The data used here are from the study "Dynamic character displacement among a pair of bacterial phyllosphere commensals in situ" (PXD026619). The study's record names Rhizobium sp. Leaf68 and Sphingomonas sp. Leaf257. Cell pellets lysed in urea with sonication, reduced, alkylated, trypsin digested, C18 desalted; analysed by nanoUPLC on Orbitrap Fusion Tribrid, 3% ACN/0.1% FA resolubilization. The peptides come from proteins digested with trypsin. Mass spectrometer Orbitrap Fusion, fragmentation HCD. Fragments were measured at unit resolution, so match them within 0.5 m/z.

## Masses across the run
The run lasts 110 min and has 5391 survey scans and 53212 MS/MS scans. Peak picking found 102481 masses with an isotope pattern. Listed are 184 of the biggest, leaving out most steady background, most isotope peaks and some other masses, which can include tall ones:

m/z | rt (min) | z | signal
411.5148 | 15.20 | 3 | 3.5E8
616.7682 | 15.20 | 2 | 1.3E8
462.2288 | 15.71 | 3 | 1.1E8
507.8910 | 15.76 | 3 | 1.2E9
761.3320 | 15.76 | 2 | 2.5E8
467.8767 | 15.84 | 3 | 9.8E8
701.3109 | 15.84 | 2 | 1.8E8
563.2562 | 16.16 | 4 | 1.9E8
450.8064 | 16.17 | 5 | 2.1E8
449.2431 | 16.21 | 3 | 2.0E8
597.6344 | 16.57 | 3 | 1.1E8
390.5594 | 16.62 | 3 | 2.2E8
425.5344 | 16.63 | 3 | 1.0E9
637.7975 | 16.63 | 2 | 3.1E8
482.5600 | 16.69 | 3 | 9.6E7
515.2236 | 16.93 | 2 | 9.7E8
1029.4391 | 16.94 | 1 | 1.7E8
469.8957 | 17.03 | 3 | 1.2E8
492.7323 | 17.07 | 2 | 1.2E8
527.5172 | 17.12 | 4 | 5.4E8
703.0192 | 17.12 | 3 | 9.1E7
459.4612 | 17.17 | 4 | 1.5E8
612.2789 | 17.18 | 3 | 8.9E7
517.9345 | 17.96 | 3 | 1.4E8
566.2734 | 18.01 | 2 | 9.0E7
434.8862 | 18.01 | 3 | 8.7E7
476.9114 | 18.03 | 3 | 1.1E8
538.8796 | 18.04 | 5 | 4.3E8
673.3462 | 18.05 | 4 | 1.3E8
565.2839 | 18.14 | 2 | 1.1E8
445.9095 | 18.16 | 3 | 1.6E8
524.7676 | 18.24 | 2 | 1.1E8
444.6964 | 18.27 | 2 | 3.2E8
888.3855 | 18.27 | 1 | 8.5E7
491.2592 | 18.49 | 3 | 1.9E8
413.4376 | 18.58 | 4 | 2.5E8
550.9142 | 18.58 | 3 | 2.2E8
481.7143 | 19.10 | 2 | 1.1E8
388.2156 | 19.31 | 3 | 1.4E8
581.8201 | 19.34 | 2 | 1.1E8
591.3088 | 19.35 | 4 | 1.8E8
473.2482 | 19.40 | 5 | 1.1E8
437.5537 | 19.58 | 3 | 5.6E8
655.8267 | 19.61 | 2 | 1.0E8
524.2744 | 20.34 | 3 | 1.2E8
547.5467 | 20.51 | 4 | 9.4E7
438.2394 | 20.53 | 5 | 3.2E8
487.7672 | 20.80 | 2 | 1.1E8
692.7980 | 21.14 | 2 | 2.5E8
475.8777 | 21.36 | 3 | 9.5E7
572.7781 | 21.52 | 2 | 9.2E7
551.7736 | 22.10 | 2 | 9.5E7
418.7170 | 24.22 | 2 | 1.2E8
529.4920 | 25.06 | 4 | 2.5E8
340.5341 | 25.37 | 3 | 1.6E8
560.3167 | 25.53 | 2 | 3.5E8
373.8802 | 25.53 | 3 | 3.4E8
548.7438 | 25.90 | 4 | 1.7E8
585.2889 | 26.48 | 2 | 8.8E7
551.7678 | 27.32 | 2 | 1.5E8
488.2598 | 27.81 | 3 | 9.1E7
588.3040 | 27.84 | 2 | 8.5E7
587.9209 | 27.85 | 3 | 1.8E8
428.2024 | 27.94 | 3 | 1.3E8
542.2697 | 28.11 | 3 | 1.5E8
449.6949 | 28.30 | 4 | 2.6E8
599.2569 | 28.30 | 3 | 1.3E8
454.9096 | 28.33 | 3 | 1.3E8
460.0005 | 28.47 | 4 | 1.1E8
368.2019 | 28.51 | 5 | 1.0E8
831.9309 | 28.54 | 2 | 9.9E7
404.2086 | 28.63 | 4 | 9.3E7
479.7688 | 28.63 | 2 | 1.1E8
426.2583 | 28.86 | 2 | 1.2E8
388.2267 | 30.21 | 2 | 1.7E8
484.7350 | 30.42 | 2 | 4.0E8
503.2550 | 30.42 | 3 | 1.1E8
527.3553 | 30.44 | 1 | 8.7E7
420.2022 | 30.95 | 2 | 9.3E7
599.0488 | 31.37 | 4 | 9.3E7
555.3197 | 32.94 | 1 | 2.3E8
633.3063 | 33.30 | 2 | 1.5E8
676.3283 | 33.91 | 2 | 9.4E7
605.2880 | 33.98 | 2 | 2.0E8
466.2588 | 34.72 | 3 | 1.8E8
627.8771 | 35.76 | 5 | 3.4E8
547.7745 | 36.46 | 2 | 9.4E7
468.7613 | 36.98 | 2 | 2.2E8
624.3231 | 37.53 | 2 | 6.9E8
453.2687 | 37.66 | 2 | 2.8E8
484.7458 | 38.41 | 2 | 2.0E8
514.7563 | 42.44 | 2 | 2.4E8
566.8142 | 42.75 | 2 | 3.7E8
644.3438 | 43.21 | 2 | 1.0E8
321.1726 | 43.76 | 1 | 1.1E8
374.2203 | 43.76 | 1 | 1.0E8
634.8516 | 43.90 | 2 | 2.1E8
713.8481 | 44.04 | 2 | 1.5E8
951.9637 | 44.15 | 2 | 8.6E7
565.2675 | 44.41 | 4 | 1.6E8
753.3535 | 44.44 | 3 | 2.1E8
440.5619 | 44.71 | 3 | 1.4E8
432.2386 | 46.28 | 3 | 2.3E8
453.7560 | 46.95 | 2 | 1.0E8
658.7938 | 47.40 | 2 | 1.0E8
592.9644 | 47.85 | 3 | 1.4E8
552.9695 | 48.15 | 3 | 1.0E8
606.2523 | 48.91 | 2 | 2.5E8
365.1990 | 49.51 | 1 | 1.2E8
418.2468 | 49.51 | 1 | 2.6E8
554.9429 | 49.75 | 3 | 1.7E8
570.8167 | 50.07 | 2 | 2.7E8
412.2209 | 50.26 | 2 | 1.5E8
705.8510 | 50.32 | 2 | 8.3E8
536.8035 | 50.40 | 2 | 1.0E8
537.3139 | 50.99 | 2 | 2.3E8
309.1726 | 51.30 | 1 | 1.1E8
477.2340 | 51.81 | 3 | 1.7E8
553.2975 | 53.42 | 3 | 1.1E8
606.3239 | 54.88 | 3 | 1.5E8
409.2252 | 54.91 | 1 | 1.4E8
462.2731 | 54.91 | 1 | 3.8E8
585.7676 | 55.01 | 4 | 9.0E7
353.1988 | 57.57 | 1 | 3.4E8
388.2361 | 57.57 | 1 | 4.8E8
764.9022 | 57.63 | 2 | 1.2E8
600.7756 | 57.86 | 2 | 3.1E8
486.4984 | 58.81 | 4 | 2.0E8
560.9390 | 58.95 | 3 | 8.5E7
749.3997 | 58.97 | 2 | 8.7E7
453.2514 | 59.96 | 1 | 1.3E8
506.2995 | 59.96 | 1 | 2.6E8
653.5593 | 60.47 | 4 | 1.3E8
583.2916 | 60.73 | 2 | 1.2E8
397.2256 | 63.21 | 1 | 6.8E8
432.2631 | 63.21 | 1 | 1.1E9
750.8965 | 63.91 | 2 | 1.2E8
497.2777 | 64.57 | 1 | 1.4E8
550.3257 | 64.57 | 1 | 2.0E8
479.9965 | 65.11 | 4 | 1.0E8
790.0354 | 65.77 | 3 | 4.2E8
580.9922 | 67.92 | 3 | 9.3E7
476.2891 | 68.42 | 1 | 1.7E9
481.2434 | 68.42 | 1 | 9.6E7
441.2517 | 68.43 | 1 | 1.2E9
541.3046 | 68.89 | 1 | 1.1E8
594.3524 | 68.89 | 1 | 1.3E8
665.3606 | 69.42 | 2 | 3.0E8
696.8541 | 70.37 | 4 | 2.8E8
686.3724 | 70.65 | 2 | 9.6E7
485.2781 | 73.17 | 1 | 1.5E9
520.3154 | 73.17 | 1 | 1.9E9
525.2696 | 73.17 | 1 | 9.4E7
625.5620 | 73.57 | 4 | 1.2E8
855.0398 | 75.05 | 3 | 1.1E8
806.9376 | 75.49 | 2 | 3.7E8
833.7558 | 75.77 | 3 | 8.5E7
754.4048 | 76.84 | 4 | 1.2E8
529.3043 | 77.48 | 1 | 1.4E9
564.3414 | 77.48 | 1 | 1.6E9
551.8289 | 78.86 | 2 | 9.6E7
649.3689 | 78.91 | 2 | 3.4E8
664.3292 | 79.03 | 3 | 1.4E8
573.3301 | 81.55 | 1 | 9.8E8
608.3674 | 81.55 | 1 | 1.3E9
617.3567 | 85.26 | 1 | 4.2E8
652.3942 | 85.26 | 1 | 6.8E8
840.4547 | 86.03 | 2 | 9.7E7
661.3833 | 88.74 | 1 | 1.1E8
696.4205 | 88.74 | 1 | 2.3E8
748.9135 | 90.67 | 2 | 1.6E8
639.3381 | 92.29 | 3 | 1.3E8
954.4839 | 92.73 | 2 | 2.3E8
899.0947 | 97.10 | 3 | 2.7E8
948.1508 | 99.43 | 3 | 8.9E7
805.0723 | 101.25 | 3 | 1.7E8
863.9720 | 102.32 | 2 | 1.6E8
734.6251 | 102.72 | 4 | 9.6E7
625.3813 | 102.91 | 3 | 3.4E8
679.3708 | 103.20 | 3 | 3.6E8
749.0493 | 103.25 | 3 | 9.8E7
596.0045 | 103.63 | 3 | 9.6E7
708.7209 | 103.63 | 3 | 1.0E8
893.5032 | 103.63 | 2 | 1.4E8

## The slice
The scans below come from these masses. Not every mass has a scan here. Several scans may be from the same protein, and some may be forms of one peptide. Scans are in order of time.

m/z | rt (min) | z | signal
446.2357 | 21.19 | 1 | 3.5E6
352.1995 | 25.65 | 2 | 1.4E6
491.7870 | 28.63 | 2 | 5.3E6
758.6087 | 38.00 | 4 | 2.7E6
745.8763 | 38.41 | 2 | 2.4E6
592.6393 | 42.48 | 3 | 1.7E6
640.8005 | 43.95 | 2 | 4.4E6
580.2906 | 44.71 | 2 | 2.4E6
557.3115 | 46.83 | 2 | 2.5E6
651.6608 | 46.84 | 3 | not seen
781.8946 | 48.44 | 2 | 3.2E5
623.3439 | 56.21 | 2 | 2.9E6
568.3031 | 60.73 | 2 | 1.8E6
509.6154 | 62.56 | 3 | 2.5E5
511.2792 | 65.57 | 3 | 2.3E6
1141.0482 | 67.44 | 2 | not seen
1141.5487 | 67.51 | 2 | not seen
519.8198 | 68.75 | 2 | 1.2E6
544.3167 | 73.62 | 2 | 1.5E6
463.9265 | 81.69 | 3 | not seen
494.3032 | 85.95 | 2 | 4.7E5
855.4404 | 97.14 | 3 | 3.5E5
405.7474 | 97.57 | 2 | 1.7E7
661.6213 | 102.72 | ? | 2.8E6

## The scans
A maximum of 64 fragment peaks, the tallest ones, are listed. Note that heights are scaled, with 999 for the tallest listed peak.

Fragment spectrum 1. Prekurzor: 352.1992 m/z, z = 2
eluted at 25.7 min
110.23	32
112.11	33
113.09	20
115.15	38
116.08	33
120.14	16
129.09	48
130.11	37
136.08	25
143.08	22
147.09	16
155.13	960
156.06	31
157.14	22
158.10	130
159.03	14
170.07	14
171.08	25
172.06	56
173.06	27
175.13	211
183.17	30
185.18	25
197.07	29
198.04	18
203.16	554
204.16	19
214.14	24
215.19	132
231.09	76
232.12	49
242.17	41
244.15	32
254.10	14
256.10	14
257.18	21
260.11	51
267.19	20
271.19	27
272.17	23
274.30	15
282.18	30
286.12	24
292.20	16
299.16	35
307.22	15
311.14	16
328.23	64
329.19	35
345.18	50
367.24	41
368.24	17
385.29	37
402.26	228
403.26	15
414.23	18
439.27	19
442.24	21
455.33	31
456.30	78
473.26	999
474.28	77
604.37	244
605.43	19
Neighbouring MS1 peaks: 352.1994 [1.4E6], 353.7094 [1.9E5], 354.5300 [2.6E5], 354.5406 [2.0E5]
Assignments: {"175.13": "y1 +R", "232.12": "y2 +G", "345.18": "y3 +L", "402.26": "y4 +G", "473.26": "y5 +A", "604.37": "y6 +M", "231.09": "b2 +VM", "158.10": "y1-NH3", "215.19": "y2-NH3", "328.23": "y3-NH3", "203.16": "a2", "403.26": "y4 isotope", "474.28": "y5 isotope", "605.43": "y6 isotope"}
Candidate peptides:
- VMAGLGR 98%
Protein: Ppx/GppA family phosphatase (N4G62_01110, A0ABU5LL21, Sphingomonas sanguinis)

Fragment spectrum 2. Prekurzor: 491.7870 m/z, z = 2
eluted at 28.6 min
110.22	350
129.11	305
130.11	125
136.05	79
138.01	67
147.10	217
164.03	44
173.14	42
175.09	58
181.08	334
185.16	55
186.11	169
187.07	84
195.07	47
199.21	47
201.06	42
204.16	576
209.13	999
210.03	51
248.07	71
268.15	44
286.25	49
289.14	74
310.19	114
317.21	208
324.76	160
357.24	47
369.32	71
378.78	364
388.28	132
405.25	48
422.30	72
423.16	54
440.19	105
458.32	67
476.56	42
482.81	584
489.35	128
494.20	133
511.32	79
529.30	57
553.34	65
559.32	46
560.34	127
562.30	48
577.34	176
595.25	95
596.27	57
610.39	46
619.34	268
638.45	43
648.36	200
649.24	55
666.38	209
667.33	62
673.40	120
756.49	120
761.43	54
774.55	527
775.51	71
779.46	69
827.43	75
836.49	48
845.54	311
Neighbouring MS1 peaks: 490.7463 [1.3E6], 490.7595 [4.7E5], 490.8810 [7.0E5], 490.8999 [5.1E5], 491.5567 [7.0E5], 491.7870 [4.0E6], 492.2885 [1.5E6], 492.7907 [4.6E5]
Assignments: {"147.10": "y1 +K", "204.16": "y2 +G", "317.21": "y3 +L", "388.28": "y4 +A", "489.35": "y5 +T", "560.34": "y6 +A", "673.40": "y7 +L", "774.55": "y8 +T", "845.54": "y9 +A", "209.13": "b2 +HA", "310.19": "b3 +T", "494.20": "b5 +LA", "595.25": "b6 +T", "666.38": "b7 +A", "779.46": "b8 +L", "836.49": "b9 +G", "129.11": "y1-H2O", "186.11": "y2-H2O", "756.49": "y8-H2O", "827.43": "y9-H2O", "405.25": "b4-H2O", "577.34": "b6-H2O", "648.36": "b7-H2O", "761.43": "b8-H2O", "181.08": "a2", "482.81": "prec-H2O^2+", "649.24": "b7-H2O isotope", "667.33": "b7 isotope", "775.51": "y8 isotope"}
Candidate peptides:
- HATLATALGK 99%
Protein: Ppx/GppA family phosphatase (N4G62_01110, A0ABU5LL21, Sphingomonas sanguinis)

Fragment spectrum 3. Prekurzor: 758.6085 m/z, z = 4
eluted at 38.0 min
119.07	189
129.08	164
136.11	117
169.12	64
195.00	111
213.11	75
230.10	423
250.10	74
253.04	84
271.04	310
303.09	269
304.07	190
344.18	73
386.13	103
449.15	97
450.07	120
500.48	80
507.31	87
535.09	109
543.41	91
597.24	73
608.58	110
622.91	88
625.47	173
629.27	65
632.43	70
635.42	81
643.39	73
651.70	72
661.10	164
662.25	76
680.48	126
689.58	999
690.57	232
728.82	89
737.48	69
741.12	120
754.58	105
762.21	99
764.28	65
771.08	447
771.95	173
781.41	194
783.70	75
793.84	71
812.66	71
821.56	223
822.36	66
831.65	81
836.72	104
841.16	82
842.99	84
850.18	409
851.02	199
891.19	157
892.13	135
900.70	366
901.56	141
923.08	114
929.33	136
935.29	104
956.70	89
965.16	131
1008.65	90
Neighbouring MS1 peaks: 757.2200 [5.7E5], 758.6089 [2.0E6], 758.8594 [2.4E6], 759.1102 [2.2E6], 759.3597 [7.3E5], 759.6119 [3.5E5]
Assignments: {"271.04": "y2 +HD", "386.13": "y3 +D", "250.10": "y4^2+ +L", "781.41": "y8", "625.47": "y13^2+", "661.10": "y14^2+ +A", "689.58": "y15^2+ +G", "771.08": "y16^2+ +Y", "850.18": "y18^2+ +GT", "900.70": "y19^2+ +T", "965.16": "y20^2+ +E", "1008.65": "y21^2+ +S", "230.10": "b2 +TQ", "344.18": "b3 +N", "507.31": "b4 +Y", "635.42": "b5 +K", "253.04": "y2-H2O", "680.48": "y15-H2O^2+", "213.11": "b2-NH3", "821.56": "y17^2+ or b25^3+", "136.11": "imm. Y"}
Candidate peptides:
- TQNYKPVANSETGTYGAGRPGTPGGALDHD 99%
Protein: N(4)-(Beta-N-acetylglucosaminyl)-L-asparaginase (N4G62_11080, A0ABU5LRN9, Sphingomonas sanguinis)

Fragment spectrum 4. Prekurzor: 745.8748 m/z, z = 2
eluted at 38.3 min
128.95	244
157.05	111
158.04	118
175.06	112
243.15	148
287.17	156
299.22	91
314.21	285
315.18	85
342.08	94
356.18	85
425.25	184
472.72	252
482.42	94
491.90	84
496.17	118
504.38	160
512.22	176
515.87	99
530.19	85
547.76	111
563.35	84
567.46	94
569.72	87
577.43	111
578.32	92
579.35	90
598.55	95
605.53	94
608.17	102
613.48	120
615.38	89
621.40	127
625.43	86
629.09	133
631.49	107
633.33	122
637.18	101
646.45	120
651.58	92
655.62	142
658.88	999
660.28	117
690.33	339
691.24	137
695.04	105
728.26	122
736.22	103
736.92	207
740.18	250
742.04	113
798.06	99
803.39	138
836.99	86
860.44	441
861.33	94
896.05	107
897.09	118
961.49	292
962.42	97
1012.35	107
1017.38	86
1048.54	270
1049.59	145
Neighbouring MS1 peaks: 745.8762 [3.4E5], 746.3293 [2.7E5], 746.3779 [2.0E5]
Assignments: {"175.06": "y1 +R", "504.38": "y4 +EVT", "633.33": "y5 +E", "690.33": "y6 +G", "803.39": "y7 +L", "860.44": "y8 +G", "961.49": "y9 +T", "1048.54": "y10 +S", "157.05": "b2 +GV", "342.08": "b5 +GGA", "530.19": "b7 +TS", "658.88": "y14-H2O^2+", "425.25": "b6-H2O", "512.22": "b7-H2O", "243.15": "a4", "314.21": "a5", "736.92": "prec-H2O^2+", "691.24": "y6 isotope", "861.33": "y8 isotope", "962.42": "y9 isotope", "1049.59": "y10 isotope"}
Candidate peptides:
- GVGGATSTGLGEEVTR 99%
Protein: N(4)-(Beta-N-acetylglucosaminyl)-L-asparaginase (N4G62_11080, A0ABU5LRN9, Sphingomonas sanguinis)

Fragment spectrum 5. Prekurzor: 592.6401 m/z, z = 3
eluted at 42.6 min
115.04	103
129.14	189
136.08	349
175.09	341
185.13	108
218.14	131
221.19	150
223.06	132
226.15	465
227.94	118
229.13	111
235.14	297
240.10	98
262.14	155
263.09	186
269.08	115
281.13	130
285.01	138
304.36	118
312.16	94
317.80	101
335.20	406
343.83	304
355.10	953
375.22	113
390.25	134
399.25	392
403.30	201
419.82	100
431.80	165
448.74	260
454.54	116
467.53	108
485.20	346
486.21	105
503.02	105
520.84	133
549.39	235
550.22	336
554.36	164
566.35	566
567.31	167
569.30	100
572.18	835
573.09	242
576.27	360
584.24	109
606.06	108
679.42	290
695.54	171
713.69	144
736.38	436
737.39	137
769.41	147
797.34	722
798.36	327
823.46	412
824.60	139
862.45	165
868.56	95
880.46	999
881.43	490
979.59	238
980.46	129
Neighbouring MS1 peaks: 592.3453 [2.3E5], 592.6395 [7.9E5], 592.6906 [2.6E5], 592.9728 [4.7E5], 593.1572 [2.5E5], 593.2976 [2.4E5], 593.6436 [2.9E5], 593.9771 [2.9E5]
Assignments: {"175.09": "y1 +R", "403.30": "y3 +VE", "566.35": "y4 +Y", "679.42": "y5 +L", "736.38": "y6 +G", "823.46": "y7 +S", "880.46": "y8 +G", "979.59": "y9 +V", "485.20": "b5", "572.18": "b6 +S", "335.20": "b7^2+ +P", "797.34": "b8 +Q", "399.25": "b8^2+", "448.74": "b9^2+ +V", "520.84": "b11^2+ +GS", "549.39": "b12^2+ +G", "606.06": "b13^2+ +L", "390.25": "b8-H2O^2+", "554.36": "y10^2+ or b6-H2O", "136.08": "imm. Y", "486.21": "b5 isotope", "567.31": "y4 isotope", "573.09": "b6 isotope", "737.39": "y6 isotope", "798.36": "b8 isotope", "824.60": "y7 isotope", "881.43": "y8 isotope", "980.46": "y9 isotope"}
Candidate peptides:
- GRVGDSPQVGSGLYVER 99%
Protein: N(4)-(Beta-N-acetylglucosaminyl)-L-asparaginase (N4G62_11080, A0ABU5LRN9, Sphingomonas sanguinis)

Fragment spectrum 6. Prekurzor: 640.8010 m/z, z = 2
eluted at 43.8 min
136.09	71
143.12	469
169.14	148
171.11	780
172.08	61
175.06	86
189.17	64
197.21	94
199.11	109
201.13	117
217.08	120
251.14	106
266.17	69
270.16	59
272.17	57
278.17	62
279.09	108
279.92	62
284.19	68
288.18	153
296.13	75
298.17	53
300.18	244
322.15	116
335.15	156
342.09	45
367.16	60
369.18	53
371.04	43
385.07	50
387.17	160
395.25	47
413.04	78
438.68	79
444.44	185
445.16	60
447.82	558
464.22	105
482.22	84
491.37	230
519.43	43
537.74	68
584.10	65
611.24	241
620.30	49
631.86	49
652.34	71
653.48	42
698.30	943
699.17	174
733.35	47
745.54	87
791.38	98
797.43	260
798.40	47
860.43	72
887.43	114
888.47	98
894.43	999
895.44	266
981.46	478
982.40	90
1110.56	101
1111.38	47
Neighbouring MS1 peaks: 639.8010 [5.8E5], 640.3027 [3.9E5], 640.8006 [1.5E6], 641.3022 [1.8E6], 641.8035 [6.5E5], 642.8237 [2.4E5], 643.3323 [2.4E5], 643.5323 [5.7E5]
Assignments: {"175.06": "y1 +R", "335.15": "y2 +C(cam)", "464.22": "y3 +E", "611.24": "y4 +F", "698.30": "y5 +S", "797.43": "y6 +V", "894.43": "y7 +P", "447.82": "y7^2+", "981.46": "y8 +S", "491.37": "y8^2+", "1110.56": "y9 +E", "171.11": "b2 +VA", "300.18": "b3 +E", "387.17": "b4 +S", "482.22": "y8-H2O^2+", "369.18": "b4-H2O", "652.34": "b7-H2O", "143.12": "a2", "272.17": "a3", "631.86": "prec-H2O^2+", "699.17": "y5 isotope", "798.40": "y6 isotope", "895.44": "y7 isotope", "982.40": "y8 isotope", "1111.38": "y9 isotope"}
Candidate peptides:
- VAESPVSFEC(cam)R 99%
Protein: Flavin reductase family protein (HKX05_00470, A0A7Y7USU5, Sphingomonas sanguinis)

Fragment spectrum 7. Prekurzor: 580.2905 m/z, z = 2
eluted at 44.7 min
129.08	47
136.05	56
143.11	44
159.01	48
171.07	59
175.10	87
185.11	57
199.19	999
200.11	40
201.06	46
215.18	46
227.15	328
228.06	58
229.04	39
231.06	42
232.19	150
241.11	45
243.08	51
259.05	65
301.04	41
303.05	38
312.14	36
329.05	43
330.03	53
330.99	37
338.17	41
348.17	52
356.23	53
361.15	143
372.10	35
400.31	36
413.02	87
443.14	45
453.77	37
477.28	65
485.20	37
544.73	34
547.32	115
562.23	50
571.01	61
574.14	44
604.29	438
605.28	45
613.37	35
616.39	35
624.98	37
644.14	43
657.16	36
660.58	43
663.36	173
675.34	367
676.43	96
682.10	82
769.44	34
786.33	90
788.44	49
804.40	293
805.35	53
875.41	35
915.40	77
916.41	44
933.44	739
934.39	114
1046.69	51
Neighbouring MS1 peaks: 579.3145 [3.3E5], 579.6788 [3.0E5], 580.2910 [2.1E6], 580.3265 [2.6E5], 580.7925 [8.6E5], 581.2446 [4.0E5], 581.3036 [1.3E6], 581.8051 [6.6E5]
Assignments: {"175.10": "y1 +R", "232.19": "y2 +G", "361.15": "y3 +E", "547.32": "y4 +W", "604.29": "y5 +G", "675.34": "y6 +A", "804.40": "y7 +E", "933.44": "y8 +E", "227.15": "b2 +LI", "356.23": "b3 +E", "485.20": "b4 +E", "613.37": "b6 +AG", "215.18": "y2-NH3", "786.33": "y7-H2O", "915.40": "y8-H2O", "199.19": "a2", "159.01": "imm. W", "605.28": "y5 isotope", "676.43": "y6 isotope", "805.35": "y7 isotope", "934.39": "y8 isotope"}
Candidate peptides:
- LIEEAGWEGR 99%
Protein: Ppx/GppA family phosphatase (N4G62_01110, A0ABU5LL21, Sphingomonas sanguinis)

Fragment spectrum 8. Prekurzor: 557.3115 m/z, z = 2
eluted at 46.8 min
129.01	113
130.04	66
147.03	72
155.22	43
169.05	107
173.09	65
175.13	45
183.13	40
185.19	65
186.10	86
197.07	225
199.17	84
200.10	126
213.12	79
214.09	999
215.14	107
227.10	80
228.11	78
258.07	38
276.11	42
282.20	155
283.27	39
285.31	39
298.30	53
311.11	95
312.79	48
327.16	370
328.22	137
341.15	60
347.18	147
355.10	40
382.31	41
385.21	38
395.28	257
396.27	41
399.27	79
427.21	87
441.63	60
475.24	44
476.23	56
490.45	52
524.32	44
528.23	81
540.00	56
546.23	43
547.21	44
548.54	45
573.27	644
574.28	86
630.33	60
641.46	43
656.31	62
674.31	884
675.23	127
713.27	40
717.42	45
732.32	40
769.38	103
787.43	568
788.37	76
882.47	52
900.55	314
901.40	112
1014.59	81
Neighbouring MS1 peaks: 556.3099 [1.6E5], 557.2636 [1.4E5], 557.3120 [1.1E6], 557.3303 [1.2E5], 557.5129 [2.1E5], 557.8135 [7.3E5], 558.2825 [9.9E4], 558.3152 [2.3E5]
Assignments: {"147.03": "y1 +K", "276.11": "y2 +E", "347.18": "y3 +A", "476.23": "y4 +E", "573.27": "y5 +P", "674.31": "y6 +T", "787.43": "y7 +L", "900.55": "y8 +L", "1014.59": "y9 +N", "214.09": "b2 +VN", "327.16": "b3 +L", "129.01": "y1-H2O", "258.07": "y2-H2O", "656.31": "y6-H2O", "769.38": "y7-H2O", "882.47": "y8-H2O", "197.07": "b2-NH3", "524.32": "b5-NH3", "186.10": "a2", "574.28": "y5 isotope", "675.23": "y6 isotope", "788.37": "y7 isotope", "901.40": "y8 isotope"}
Candidate peptides:
- VNLLTPEAEK 99%
Protein: N(4)-(Beta-N-acetylglucosaminyl)-L-asparaginase (N4G62_11080, A0ABU5LRN9, Sphingomonas sanguinis)

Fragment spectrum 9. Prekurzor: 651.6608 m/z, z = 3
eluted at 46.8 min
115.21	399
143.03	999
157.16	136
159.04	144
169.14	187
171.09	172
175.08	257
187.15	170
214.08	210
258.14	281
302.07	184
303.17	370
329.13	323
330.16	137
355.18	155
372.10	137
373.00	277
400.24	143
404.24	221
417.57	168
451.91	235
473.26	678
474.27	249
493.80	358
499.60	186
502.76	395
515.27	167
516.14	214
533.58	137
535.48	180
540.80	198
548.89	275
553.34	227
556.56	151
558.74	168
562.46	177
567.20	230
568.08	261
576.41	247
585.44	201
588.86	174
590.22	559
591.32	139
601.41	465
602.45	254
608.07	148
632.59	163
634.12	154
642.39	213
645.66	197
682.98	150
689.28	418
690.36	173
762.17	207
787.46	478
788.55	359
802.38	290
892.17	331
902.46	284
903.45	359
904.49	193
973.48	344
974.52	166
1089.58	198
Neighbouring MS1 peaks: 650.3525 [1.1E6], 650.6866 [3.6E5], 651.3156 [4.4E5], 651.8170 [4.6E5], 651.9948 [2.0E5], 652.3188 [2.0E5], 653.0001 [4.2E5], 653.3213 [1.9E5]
Assignments: {"175.08": "y1 +R", "404.24": "y4 +GAT", "590.22": "y6 +GE", "689.28": "y7 +V", "802.38": "y8 +L", "762.17": "y14^2+", "892.17": "y16^2+ +ME", "171.09": "b2 +AV", "302.07": "b3 +M", "903.45": "b8", "502.76": "b9^2+ +T", "576.41": "b10^2+ +F", "258.14": "y2-H2O", "329.13": "y3-H2O", "516.14": "y5-NH3", "585.44": "y11-H2O^2+", "493.80": "b9-H2O^2+", "567.20": "b10-H2O^2+", "143.03": "a2", "645.66": "prec-H2O^3+", "591.32": "y6 isotope", "690.36": "y7 isotope", "904.49": "b8 isotope"}
Candidate peptides:
- AVMEHTPHTFLVGEGATR 99%
Protein: N(4)-(Beta-N-acetylglucosaminyl)-L-asparaginase (N4G62_11080, A0ABU5LRN9, Sphingomonas sanguinis)

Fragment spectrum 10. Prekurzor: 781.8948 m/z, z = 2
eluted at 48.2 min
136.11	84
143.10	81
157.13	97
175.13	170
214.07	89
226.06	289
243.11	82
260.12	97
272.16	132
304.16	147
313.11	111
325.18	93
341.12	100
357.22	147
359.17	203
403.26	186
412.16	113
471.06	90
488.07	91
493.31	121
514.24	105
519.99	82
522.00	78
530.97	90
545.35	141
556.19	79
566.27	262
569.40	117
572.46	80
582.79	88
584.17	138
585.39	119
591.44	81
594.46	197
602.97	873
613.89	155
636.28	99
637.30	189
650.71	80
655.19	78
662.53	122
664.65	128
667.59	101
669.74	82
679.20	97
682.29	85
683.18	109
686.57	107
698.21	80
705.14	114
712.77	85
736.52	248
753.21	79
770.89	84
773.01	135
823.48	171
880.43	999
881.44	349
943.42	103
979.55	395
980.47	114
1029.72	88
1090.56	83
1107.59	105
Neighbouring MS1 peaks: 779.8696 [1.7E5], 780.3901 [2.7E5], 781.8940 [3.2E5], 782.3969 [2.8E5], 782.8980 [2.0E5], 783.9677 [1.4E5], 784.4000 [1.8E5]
Compared with scan 5, the neutral mass is about 213.12 Da lighter. Recurring here: that scan's y1, y3, y6, y7, y8 and y9. Moved by the same mass: scan 5's b5 to 272.16 (b3 here), b6 to 359.17 (b4 here), b8 to 584.17 (b6 here).
Assignments: {"175.13": "y1 +R", "304.16": "y2 +E", "403.26": "y3 +V", "736.52": "y6 +GLY", "823.48": "y7 +S", "880.43": "y8 +G", "979.55": "y9 +V", "1107.59": "y10 +Q", "602.97": "y11^2+ +P", "157.13": "b2 +VG", "272.16": "b3 +D", "359.17": "b4 +S", "584.17": "b6 +PQ", "1090.56": "y10-NH3", "341.12": "b4-H2O", "556.19": "a6", "566.27": "y4 or b6-H2O", "773.01": "prec-H2O^2+", "136.11": "imm. Y", "881.44": "y8 isotope"}
Candidate peptides:
- VGDSPQVGSGLYVER 99%
Protein: N(4)-(Beta-N-acetylglucosaminyl)-L-asparaginase (N4G62_11080, A0ABU5LRN9, Sphingomonas sanguinis)

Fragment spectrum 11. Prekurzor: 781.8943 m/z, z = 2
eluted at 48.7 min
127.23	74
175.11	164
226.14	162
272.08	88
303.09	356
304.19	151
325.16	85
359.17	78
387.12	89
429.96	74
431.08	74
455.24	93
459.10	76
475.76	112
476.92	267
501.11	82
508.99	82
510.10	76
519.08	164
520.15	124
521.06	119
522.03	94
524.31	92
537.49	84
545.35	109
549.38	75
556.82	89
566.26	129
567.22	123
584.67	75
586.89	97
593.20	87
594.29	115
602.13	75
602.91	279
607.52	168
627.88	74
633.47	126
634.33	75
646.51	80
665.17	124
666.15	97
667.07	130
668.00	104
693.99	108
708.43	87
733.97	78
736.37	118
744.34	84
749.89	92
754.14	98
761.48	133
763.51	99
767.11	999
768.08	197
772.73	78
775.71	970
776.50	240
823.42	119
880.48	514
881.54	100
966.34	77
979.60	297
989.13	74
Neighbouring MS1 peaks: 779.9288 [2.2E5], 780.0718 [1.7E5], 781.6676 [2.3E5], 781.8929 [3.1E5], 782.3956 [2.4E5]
The same precursor as scan 10 and at about the same time. Shared peaks include scan 10's b4, y1, y2, y6, y7, y8, y9 and y11^2+.
Assignments: {"175.11": "y1 +R", "304.19": "y2 +E", "736.37": "y6", "823.42": "y7 +S", "880.48": "y8 +G", "979.60": "y9 +V", "602.91": "y11^2+ +PQ", "646.51": "y12^2+ +S", "272.08": "b3 +VGD", "359.17": "b4 +S", "549.38": "y4-NH3", "566.26": "y4 or b6-H2O", "881.54": "y8 isotope"}
Candidate peptides:
- VGDSPQVGSGLYVER 99%
Protein: N(4)-(Beta-N-acetylglucosaminyl)-L-asparaginase (N4G62_11080, A0ABU5LRN9, Sphingomonas sanguinis)

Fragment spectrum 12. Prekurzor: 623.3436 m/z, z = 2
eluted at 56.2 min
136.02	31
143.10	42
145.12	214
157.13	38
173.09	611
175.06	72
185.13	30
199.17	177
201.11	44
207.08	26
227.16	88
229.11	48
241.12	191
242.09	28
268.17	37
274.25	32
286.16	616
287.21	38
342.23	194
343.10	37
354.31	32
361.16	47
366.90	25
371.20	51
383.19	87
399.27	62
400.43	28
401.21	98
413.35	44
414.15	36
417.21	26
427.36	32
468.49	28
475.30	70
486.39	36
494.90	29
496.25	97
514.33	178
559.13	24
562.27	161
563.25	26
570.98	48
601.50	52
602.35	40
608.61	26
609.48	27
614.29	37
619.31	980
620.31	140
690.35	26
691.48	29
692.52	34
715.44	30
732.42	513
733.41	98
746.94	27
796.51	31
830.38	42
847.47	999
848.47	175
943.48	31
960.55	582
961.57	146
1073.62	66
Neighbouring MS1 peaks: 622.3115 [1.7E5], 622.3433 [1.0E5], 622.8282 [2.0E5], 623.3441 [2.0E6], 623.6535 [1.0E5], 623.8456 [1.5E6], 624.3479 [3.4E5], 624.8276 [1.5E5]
Assignments: {"175.06": "y1 +R", "274.25": "y2 +V", "361.16": "y3 +S", "475.30": "y4 +N", "562.27": "y5 +S", "619.31": "y6 +G", "732.42": "y7 +I", "847.47": "y8 +D", "960.55": "y9 +I", "1073.62": "y10 +I", "173.09": "b2 +TA", "286.16": "b3 +I", "399.27": "b4 +I", "514.33": "b5 +D", "157.13": "y1-H2O", "715.44": "y7-NH3", "830.38": "y8-NH3", "943.48": "y9-NH3", "268.17": "b3-H2O", "496.25": "b5-H2O", "145.12": "a2", "371.20": "a4", "486.39": "a5", "563.25": "y5 isotope", "620.31": "y6 isotope", "733.41": "y7 isotope", "848.47": "y8 isotope", "961.57": "y9 isotope"}
Candidate peptides:
- TAIIDIGSNSVR 99%
Protein: Ppx/GppA family phosphatase (N4G62_01110, A0ABU5LL21, Sphingomonas sanguinis)

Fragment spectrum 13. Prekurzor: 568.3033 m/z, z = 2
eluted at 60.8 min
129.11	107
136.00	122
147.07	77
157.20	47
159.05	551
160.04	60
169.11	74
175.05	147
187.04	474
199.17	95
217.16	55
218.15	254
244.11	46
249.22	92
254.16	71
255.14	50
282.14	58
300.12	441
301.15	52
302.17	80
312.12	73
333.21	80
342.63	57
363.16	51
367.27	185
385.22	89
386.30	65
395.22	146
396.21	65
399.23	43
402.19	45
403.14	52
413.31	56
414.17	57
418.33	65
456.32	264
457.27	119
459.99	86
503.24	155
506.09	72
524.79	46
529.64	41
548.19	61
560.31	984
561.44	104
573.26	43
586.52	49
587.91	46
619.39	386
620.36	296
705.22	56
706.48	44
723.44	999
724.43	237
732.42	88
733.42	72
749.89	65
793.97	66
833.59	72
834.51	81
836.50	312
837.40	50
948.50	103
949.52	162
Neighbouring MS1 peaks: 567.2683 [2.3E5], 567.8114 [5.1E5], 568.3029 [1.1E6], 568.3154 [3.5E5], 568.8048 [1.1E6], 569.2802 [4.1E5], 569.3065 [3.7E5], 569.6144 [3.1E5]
Assignments: {"147.07": "y1 +K", "218.15": "y2 +A", "333.21": "y3 +D", "503.24": "y5 +GL", "560.31": "y6 +G", "723.44": "y7 +Y", "836.50": "y8 +L", "949.52": "y9 +L", "187.04": "b2 +EG", "300.12": "b3 +L", "413.31": "b4 +L", "129.11": "y1-H2O", "169.11": "b2-H2O", "282.14": "b3-H2O", "395.22": "b4-H2O", "159.05": "a2", "385.22": "a4", "136.00": "imm. Y", "561.44": "y6 isotope", "724.43": "y7 isotope", "837.40": "y8 isotope"}
Candidate peptides:
- EGLLYGGLDAK 99%
Protein: a variant or close relative of Ppx/GppA family phosphatase (N4G62_01110, A0ABU5LL21, Sphingomonas sanguinis)

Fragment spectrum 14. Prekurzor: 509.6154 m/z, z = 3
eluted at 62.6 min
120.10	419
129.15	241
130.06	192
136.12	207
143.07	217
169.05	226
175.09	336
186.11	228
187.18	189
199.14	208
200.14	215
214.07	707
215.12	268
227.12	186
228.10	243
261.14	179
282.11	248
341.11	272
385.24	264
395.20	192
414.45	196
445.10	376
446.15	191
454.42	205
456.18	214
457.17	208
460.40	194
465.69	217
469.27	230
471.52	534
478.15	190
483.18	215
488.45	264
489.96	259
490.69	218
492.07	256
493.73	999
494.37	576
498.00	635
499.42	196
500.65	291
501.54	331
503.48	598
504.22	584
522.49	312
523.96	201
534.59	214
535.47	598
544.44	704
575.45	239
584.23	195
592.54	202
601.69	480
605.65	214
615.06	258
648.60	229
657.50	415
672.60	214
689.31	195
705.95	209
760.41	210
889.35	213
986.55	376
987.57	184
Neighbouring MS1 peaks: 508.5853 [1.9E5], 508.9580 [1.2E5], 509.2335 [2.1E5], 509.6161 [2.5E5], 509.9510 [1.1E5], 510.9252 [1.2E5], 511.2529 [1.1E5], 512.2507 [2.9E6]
Relative to scan 8, this peptide measures about 413.22 Da heavier. The peaks in common include scan 8's b2. Shifted by that mass: that scan's y2 to 689.31 (y5 here), y3 to 760.41 (y6 here), y4 to 889.35 (y7 here), y5 to 986.55 (y8 here).
Assignments: {"175.09": "y1 +R", "689.31": "y5", "760.41": "y6 +A", "889.35": "y7 +E", "445.10": "y7^2+", "986.55": "y8 +P", "493.73": "y8^2+", "544.44": "y9^2+ +T", "657.50": "y11^2+ +LL", "214.07": "b2 +VN", "584.23": "b11^2+", "186.11": "a2", "987.57": "y8 isotope"}
Candidate peptides:
- VNLLTPEAEKAWR 90%
Protein: N(4)-(Beta-N-acetylglucosaminyl)-L-asparaginase (N4G62_11080, A0ABU5LRN9, Sphingomonas sanguinis)

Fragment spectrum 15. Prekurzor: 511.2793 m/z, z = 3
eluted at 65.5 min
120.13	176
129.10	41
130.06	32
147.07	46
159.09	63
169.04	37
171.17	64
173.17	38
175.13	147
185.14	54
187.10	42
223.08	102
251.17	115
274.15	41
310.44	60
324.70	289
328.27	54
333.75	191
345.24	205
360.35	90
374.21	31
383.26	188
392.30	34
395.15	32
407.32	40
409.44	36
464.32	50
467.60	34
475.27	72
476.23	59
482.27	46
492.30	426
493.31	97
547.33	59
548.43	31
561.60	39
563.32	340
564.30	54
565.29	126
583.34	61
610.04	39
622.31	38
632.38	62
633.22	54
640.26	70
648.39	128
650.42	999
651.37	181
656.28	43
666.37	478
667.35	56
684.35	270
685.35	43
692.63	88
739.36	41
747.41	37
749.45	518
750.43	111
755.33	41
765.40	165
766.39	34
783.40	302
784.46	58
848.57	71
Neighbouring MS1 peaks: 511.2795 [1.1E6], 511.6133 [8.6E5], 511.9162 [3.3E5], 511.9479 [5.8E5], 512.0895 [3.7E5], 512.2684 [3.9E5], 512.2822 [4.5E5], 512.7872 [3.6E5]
Assignments: {"175.13": "y1 +R", "345.24": "y3 +GL", "173.17": "y3^2+", "492.30": "y4 +F", "563.32": "y5 +A", "650.42": "y6 +S", "749.45": "y7 +V", "848.57": "y8 +V", "251.17": "b2 +HL", "395.15": "b4 +GS", "482.27": "b5 +S", "583.34": "b6 +T", "684.35": "b7 +T", "783.40": "b8 +V", "392.30": "b8^2+", "464.32": "b5-H2O", "565.29": "b6-H2O", "666.37": "b7-H2O", "333.75": "b7-H2O^2+", "765.40": "b8-H2O", "383.26": "b8-H2O^2+", "223.08": "a2", "120.13": "imm. F", "493.31": "y4 isotope", "564.30": "y5 isotope", "651.37": "y6 isotope", "667.35": "b7-H2O isotope", "685.35": "b7 isotope", "750.43": "y7 isotope", "766.39": "b8-H2O isotope", "784.46": "b8 isotope"}
Candidate peptides:
- HLGSSTTVVSAFGLR 99%
Protein: Ppx/GppA family phosphatase (N4G62_01110, A0ABU5LL21, Sphingomonas sanguinis)

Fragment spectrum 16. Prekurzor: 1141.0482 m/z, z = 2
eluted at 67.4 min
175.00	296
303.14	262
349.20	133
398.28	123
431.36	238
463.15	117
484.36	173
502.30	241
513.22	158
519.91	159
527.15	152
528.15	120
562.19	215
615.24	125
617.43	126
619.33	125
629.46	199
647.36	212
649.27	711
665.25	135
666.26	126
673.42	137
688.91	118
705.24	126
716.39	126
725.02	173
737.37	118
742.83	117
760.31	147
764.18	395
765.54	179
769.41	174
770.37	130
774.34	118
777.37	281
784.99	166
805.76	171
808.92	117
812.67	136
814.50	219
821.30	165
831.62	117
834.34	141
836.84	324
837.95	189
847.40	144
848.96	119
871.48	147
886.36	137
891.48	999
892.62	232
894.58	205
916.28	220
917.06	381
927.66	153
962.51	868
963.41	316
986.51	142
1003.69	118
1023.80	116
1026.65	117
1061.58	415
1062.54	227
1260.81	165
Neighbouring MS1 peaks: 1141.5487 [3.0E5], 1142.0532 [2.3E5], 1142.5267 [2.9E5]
Assignments: {"175.00": "y1 +R", "303.14": "y2 +Q", "431.36": "y3 +Q", "562.19": "y4 +M", "649.27": "y5 +S", "777.37": "y7 +GA", "834.34": "y8 +G", "891.48": "y9 +G", "962.51": "y10 +A", "1061.58": "y11 +V", "1260.81": "y13 +AQ", "808.92": "y17^2+", "502.30": "b5", "665.25": "b6 +Y", "484.36": "b5-H2O", "647.36": "b6-H2O", "760.31": "b7-H2O or y7-NH3", "892.62": "y9 isotope", "963.41": "y10 isotope", "1062.54": "y11 isotope"}
Candidate peptides:
- LATTDYLDGAAQVAGGGASMQQR 99%
Protein: PAS domain-containing protein (N4G62_18270, A0ABU5LVL1, Sphingomonas sanguinis)

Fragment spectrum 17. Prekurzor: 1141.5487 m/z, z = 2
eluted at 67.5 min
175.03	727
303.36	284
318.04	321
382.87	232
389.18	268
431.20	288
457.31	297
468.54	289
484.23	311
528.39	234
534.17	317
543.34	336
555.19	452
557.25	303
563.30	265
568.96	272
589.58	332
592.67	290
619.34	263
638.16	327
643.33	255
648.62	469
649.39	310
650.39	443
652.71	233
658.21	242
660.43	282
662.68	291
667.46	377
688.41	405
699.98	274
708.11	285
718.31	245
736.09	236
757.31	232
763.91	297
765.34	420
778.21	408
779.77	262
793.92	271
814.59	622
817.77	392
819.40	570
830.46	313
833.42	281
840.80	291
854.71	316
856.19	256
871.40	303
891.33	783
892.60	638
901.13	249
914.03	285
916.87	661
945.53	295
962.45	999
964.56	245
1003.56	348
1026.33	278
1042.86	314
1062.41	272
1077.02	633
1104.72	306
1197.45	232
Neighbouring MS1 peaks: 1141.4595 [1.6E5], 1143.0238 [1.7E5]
Assignments: {"175.03": "y1 +R", "303.36": "y2 +Q", "431.20": "y3 +Q", "891.33": "y9", "962.45": "y10 +A", "778.21": "b7", "484.23": "b5-H2O"}
Candidate peptides:
- LATTDYLDGAAQVAGGGASMQQR at M+1 90%
Protein: PAS domain-containing protein (N4G62_18270, A0ABU5LVL1, Sphingomonas sanguinis)

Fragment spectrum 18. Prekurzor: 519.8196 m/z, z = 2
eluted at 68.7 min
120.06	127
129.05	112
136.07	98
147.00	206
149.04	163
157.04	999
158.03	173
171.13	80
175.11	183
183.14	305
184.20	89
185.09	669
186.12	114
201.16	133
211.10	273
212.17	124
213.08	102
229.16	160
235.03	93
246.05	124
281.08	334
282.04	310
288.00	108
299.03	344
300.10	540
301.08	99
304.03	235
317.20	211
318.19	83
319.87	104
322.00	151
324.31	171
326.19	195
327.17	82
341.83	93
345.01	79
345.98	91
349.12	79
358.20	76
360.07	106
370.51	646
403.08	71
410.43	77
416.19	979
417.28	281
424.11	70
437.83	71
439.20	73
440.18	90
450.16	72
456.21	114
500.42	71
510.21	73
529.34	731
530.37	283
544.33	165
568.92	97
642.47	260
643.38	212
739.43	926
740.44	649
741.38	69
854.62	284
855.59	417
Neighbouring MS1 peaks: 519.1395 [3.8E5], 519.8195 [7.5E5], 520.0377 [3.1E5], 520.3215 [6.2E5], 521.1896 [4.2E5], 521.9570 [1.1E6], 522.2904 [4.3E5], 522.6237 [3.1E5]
Assignments: {"175.11": "y1 +R", "246.05": "y2 +A", "317.20": "y3 +A", "416.19": "y4 +V", "529.34": "y5 +I", "642.47": "y6 +L", "322.00": "y6^2+", "739.43": "y7 +P", "370.51": "y7^2+", "854.62": "y8 +D", "185.09": "b2 +AL", "300.10": "b3 +D", "510.21": "b5 +PL", "229.16": "y2-NH3", "157.04": "a2 or y1-H2O", "417.28": "y4 isotope", "530.37": "y5 isotope"}
Candidate peptides:
- ALDPLIVAAR 99%
Protein: Ppx/GppA family phosphatase (N4G62_01110, A0ABU5LL21, Sphingomonas sanguinis)

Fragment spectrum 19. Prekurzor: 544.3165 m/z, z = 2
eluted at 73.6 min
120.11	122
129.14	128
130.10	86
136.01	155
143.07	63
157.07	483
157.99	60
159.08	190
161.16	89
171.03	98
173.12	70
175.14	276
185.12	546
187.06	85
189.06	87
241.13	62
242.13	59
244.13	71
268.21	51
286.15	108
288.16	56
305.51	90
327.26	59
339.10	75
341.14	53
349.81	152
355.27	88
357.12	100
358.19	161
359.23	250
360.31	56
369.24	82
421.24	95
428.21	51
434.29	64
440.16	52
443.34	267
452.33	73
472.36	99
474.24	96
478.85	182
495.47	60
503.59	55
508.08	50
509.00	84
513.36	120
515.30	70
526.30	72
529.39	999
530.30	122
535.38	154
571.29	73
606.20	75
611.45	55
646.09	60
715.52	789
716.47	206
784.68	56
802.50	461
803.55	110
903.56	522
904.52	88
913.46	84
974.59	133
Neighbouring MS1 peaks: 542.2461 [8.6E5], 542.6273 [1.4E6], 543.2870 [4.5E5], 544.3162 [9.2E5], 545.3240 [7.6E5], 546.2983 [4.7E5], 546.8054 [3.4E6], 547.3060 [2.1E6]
Assignments: {"175.14": "y1 +R", "288.16": "y2 +I", "359.23": "y3 +A", "472.36": "y4 +L", "529.39": "y5 +G", "715.52": "y6 +W", "358.19": "y6^2+", "802.50": "y7 +S", "903.56": "y8 +T", "452.33": "y8^2+", "974.59": "y9 +A", "185.12": "b2 +LA", "286.15": "b3 +T", "913.46": "b9", "268.21": "b3-H2O", "355.27": "b4-H2O", "157.07": "a2", "535.38": "prec-H2O^2+", "159.08": "imm. W", "360.31": "y3 isotope", "530.30": "y5 isotope", "716.47": "y6 isotope", "803.55": "y7 isotope", "904.52": "y8 isotope"}
Candidate peptides:
- LATSWGLAIR 99%
Protein: Ppx/GppA family phosphatase (N4G62_01110, A0ABU5LL21, Sphingomonas sanguinis)

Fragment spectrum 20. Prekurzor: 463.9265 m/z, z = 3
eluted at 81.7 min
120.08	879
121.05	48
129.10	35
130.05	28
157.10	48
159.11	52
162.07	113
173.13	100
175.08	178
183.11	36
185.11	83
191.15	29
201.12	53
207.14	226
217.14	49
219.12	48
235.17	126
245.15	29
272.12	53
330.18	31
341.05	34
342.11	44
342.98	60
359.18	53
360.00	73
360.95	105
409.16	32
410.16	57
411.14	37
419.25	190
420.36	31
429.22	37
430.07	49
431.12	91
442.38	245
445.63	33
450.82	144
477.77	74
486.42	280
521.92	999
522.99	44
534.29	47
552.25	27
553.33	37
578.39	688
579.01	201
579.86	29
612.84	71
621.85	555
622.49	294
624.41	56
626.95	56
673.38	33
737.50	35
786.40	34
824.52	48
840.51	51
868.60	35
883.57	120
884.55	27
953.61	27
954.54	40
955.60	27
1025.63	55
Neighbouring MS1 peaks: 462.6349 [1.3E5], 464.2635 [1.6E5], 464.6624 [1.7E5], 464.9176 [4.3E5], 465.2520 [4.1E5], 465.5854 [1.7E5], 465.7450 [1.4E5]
Assignments: {"175.08": "y1 +R", "534.29": "y4 +DMI", "450.82": "y7^2+ +PIR", "521.92": "y9^2+ +AA", "578.39": "y10^2+ +I", "621.85": "y11^2+ +S", "235.17": "b2 +FS", "157.10": "y1-H2O", "673.38": "y5-NH3", "883.57": "y7-NH3", "217.14": "b2-H2O", "330.18": "b3-H2O", "207.14": "a2", "419.25": "y3 or b4", "486.42": "y8^2+ or b9^2+", "120.08": "imm. F", "884.55": "y7-NH3 isotope"}
Candidate peptides:
- FSIAAPIRDMIR 99%
Protein: PAS domain-containing protein (N4G62_18270, A0ABU5LVL1, Sphingomonas sanguinis)

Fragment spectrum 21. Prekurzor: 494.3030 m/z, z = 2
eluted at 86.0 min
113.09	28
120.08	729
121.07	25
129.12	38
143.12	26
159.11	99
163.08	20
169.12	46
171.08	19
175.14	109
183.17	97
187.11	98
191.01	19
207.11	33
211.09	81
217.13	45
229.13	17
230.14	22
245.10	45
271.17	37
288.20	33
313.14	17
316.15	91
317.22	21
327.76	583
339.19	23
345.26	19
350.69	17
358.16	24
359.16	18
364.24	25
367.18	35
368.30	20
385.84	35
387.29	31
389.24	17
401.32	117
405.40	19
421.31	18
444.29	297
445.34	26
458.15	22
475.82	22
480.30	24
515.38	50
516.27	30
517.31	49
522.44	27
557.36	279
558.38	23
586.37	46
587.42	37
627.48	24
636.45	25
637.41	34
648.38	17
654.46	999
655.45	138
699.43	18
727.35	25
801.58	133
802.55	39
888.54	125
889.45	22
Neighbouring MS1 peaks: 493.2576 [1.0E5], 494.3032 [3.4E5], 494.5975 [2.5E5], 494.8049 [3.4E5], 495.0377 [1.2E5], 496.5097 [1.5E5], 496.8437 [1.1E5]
Assignments: {"175.14": "y1 +R", "288.20": "y2 +L", "387.29": "y3 +V", "444.29": "y4 +G", "557.36": "y5 +L", "654.46": "y6 +P", "327.76": "y6^2+", "801.58": "y7 +F", "401.32": "y7^2+", "888.54": "y8 +S", "187.11": "b2 +VS", "271.17": "y2-NH3", "636.45": "y6-H2O", "637.41": "y6-NH3", "169.12": "b2-H2O", "316.15": "b3-H2O", "159.11": "a2", "120.08": "imm. F", "445.34": "y4 isotope", "558.38": "y5 isotope", "655.45": "y6 isotope", "802.55": "y7 isotope", "889.45": "y8 isotope"}
Candidate peptides:
- VSFPLGVLR 99%
Protein: Ppx/GppA family phosphatase (N4G62_01110, A0ABU5LL21, Sphingomonas sanguinis)

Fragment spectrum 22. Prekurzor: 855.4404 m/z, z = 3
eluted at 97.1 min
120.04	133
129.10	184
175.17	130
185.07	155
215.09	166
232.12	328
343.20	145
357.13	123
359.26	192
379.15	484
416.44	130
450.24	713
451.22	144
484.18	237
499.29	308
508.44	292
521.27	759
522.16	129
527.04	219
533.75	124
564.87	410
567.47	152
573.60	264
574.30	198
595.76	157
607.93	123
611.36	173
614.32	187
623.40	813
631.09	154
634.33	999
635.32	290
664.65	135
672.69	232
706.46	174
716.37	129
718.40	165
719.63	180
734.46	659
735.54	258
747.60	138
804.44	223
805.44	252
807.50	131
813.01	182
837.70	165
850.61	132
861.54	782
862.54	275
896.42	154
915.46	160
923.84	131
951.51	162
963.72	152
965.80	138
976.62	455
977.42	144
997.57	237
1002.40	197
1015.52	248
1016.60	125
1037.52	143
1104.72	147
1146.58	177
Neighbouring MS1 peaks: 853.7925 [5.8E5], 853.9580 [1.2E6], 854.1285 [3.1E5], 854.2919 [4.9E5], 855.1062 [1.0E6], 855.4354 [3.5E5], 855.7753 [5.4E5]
Assignments: {"175.17": "y1 +R", "232.12": "y2 +G", "379.15": "y3 +F", "450.24": "y4 +A", "521.27": "y5 +A", "634.33": "y6 +L", "804.44": "y8 +GI", "861.54": "y9 +G", "976.62": "y10 +D", "1104.72": "y11 +Q", "915.46": "y18^2+", "484.18": "b4", "734.46": "b6 +YS", "416.44": "b7^2+ +P", "1015.52": "b9 +PS", "508.44": "b9^2+", "1146.58": "b10 +M", "623.40": "b11^2+ +V", "672.69": "b12^2+ +V", "965.80": "b18^2+", "215.09": "y2-NH3", "716.37": "b6-H2O", "997.57": "b9-H2O", "185.07": "a2", "120.04": "imm. F", "451.22": "y4 isotope", "522.16": "y5 isotope", "635.32": "y6 isotope", "735.54": "b6 isotope", "862.54": "y9 isotope", "1016.60": "b9 isotope"}
Candidate peptides:
- IVDRYSPPSMVVDQDGGILAAFGR at M+1 99%
Protein: PAS domain-containing protein (N4G62_18270, A0ABU5LVL1, Sphingomonas sanguinis)

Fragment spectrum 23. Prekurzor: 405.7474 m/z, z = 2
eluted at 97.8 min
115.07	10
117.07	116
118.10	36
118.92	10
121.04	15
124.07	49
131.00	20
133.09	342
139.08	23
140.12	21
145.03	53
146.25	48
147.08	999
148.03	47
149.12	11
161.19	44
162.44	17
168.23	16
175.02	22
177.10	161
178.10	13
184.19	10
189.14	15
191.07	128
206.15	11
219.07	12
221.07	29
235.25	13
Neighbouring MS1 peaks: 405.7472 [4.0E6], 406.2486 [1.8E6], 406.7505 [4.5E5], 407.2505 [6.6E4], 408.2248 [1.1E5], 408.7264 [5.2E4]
Assignments: no assignments
Candidate peptides: unknown

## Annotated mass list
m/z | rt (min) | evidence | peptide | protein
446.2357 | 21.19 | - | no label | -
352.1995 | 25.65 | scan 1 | VMAGLGR | Ppx/GppA family phosphatase (A0ABU5LL21)
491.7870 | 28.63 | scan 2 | HATLATALGK | Ppx/GppA family phosphatase (A0ABU5LL21)
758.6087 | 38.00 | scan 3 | TQNYKPVANSETGTYGAGRPGTPGGALDHD | N(4)-(Beta-N-acetylglucosaminyl)-L-asparaginase (A0ABU5LRN9)
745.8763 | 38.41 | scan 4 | GVGGATSTGLGEEVTR | N(4)-(Beta-N-acetylglucosaminyl)-L-asparaginase (A0ABU5LRN9)
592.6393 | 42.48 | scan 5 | GRVGDSPQVGSGLYVER | N(4)-(Beta-N-acetylglucosaminyl)-L-asparaginase (A0ABU5LRN9)
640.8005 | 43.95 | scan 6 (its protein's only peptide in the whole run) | VAESPVSFEC(cam)R | Flavin reductase family protein (A0A7Y7USU5) (rests on one peptide)
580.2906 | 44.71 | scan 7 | LIEEAGWEGR | Ppx/GppA family phosphatase (A0ABU5LL21)
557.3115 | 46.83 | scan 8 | VNLLTPEAEK | N(4)-(Beta-N-acetylglucosaminyl)-L-asparaginase (A0ABU5LRN9)
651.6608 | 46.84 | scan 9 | AVMEHTPHTFLVGEGATR | N(4)-(Beta-N-acetylglucosaminyl)-L-asparaginase (A0ABU5LRN9)
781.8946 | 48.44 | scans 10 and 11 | VGDSPQVGSGLYVER | N(4)-(Beta-N-acetylglucosaminyl)-L-asparaginase (A0ABU5LRN9)
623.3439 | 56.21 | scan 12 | TAIIDIGSNSVR | Ppx/GppA family phosphatase (A0ABU5LL21)
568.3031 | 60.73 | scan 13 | EGLLYGGLDAK | a variant or close relative of Ppx/GppA family phosphatase (A0ABU5LL21)
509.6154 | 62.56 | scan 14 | VNLLTPEAEKAWR | N(4)-(Beta-N-acetylglucosaminyl)-L-asparaginase (A0ABU5LRN9)
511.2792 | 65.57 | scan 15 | HLGSSTTVVSAFGLR | Ppx/GppA family phosphatase (A0ABU5LL21)
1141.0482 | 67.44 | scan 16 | LATTDYLDGAAQVAGGGASMQQR | PAS domain-containing protein (A0ABU5LVL1)
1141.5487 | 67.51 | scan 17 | LATTDYLDGAAQVAGGGASMQQR at M+1 | PAS domain-containing protein (A0ABU5LVL1)
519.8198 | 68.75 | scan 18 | ALDPLIVAAR | Ppx/GppA family phosphatase (A0ABU5LL21)
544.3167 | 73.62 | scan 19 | LATSWGLAIR | Ppx/GppA family phosphatase (A0ABU5LL21)
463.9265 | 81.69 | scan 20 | FSIAAPIRDMIR | PAS domain-containing protein (A0ABU5LVL1)
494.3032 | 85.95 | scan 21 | VSFPLGVLR | Ppx/GppA family phosphatase (A0ABU5LL21)
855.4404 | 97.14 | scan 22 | IVDRYSPPSMVVDQDGGILAAFGR at M+1 | PAS domain-containing protein (A0ABU5LVL1)
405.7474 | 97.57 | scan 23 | no label | -
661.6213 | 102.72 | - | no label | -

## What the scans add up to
- Scans 1, 2, 7, 12, 13, 15, 18, 19 and 21: 9 peptides of Ppx/GppA family phosphatase (N4G62_01110, A0ABU5LL21, Sphingomonas sanguinis) or of its close relatives.
- Scans 3, 4, 5, 8, 9, 10, 11 and 14: 7 peptides of N(4)-(Beta-N-acetylglucosaminyl)-L-asparaginase (N4G62_11080, A0ABU5LRN9, Sphingomonas sanguinis). These scans cover residues 135-152, 162-174, 179-208 and 236-268 of its 351 residues.
- Scans 16, 17, 20 and 22: 3 peptides of PAS domain-containing protein (N4G62_18270, A0ABU5LVL1, Sphingomonas sanguinis). These scans cover residues 394-405, 525-548 and 766-788 of its 1149 residues.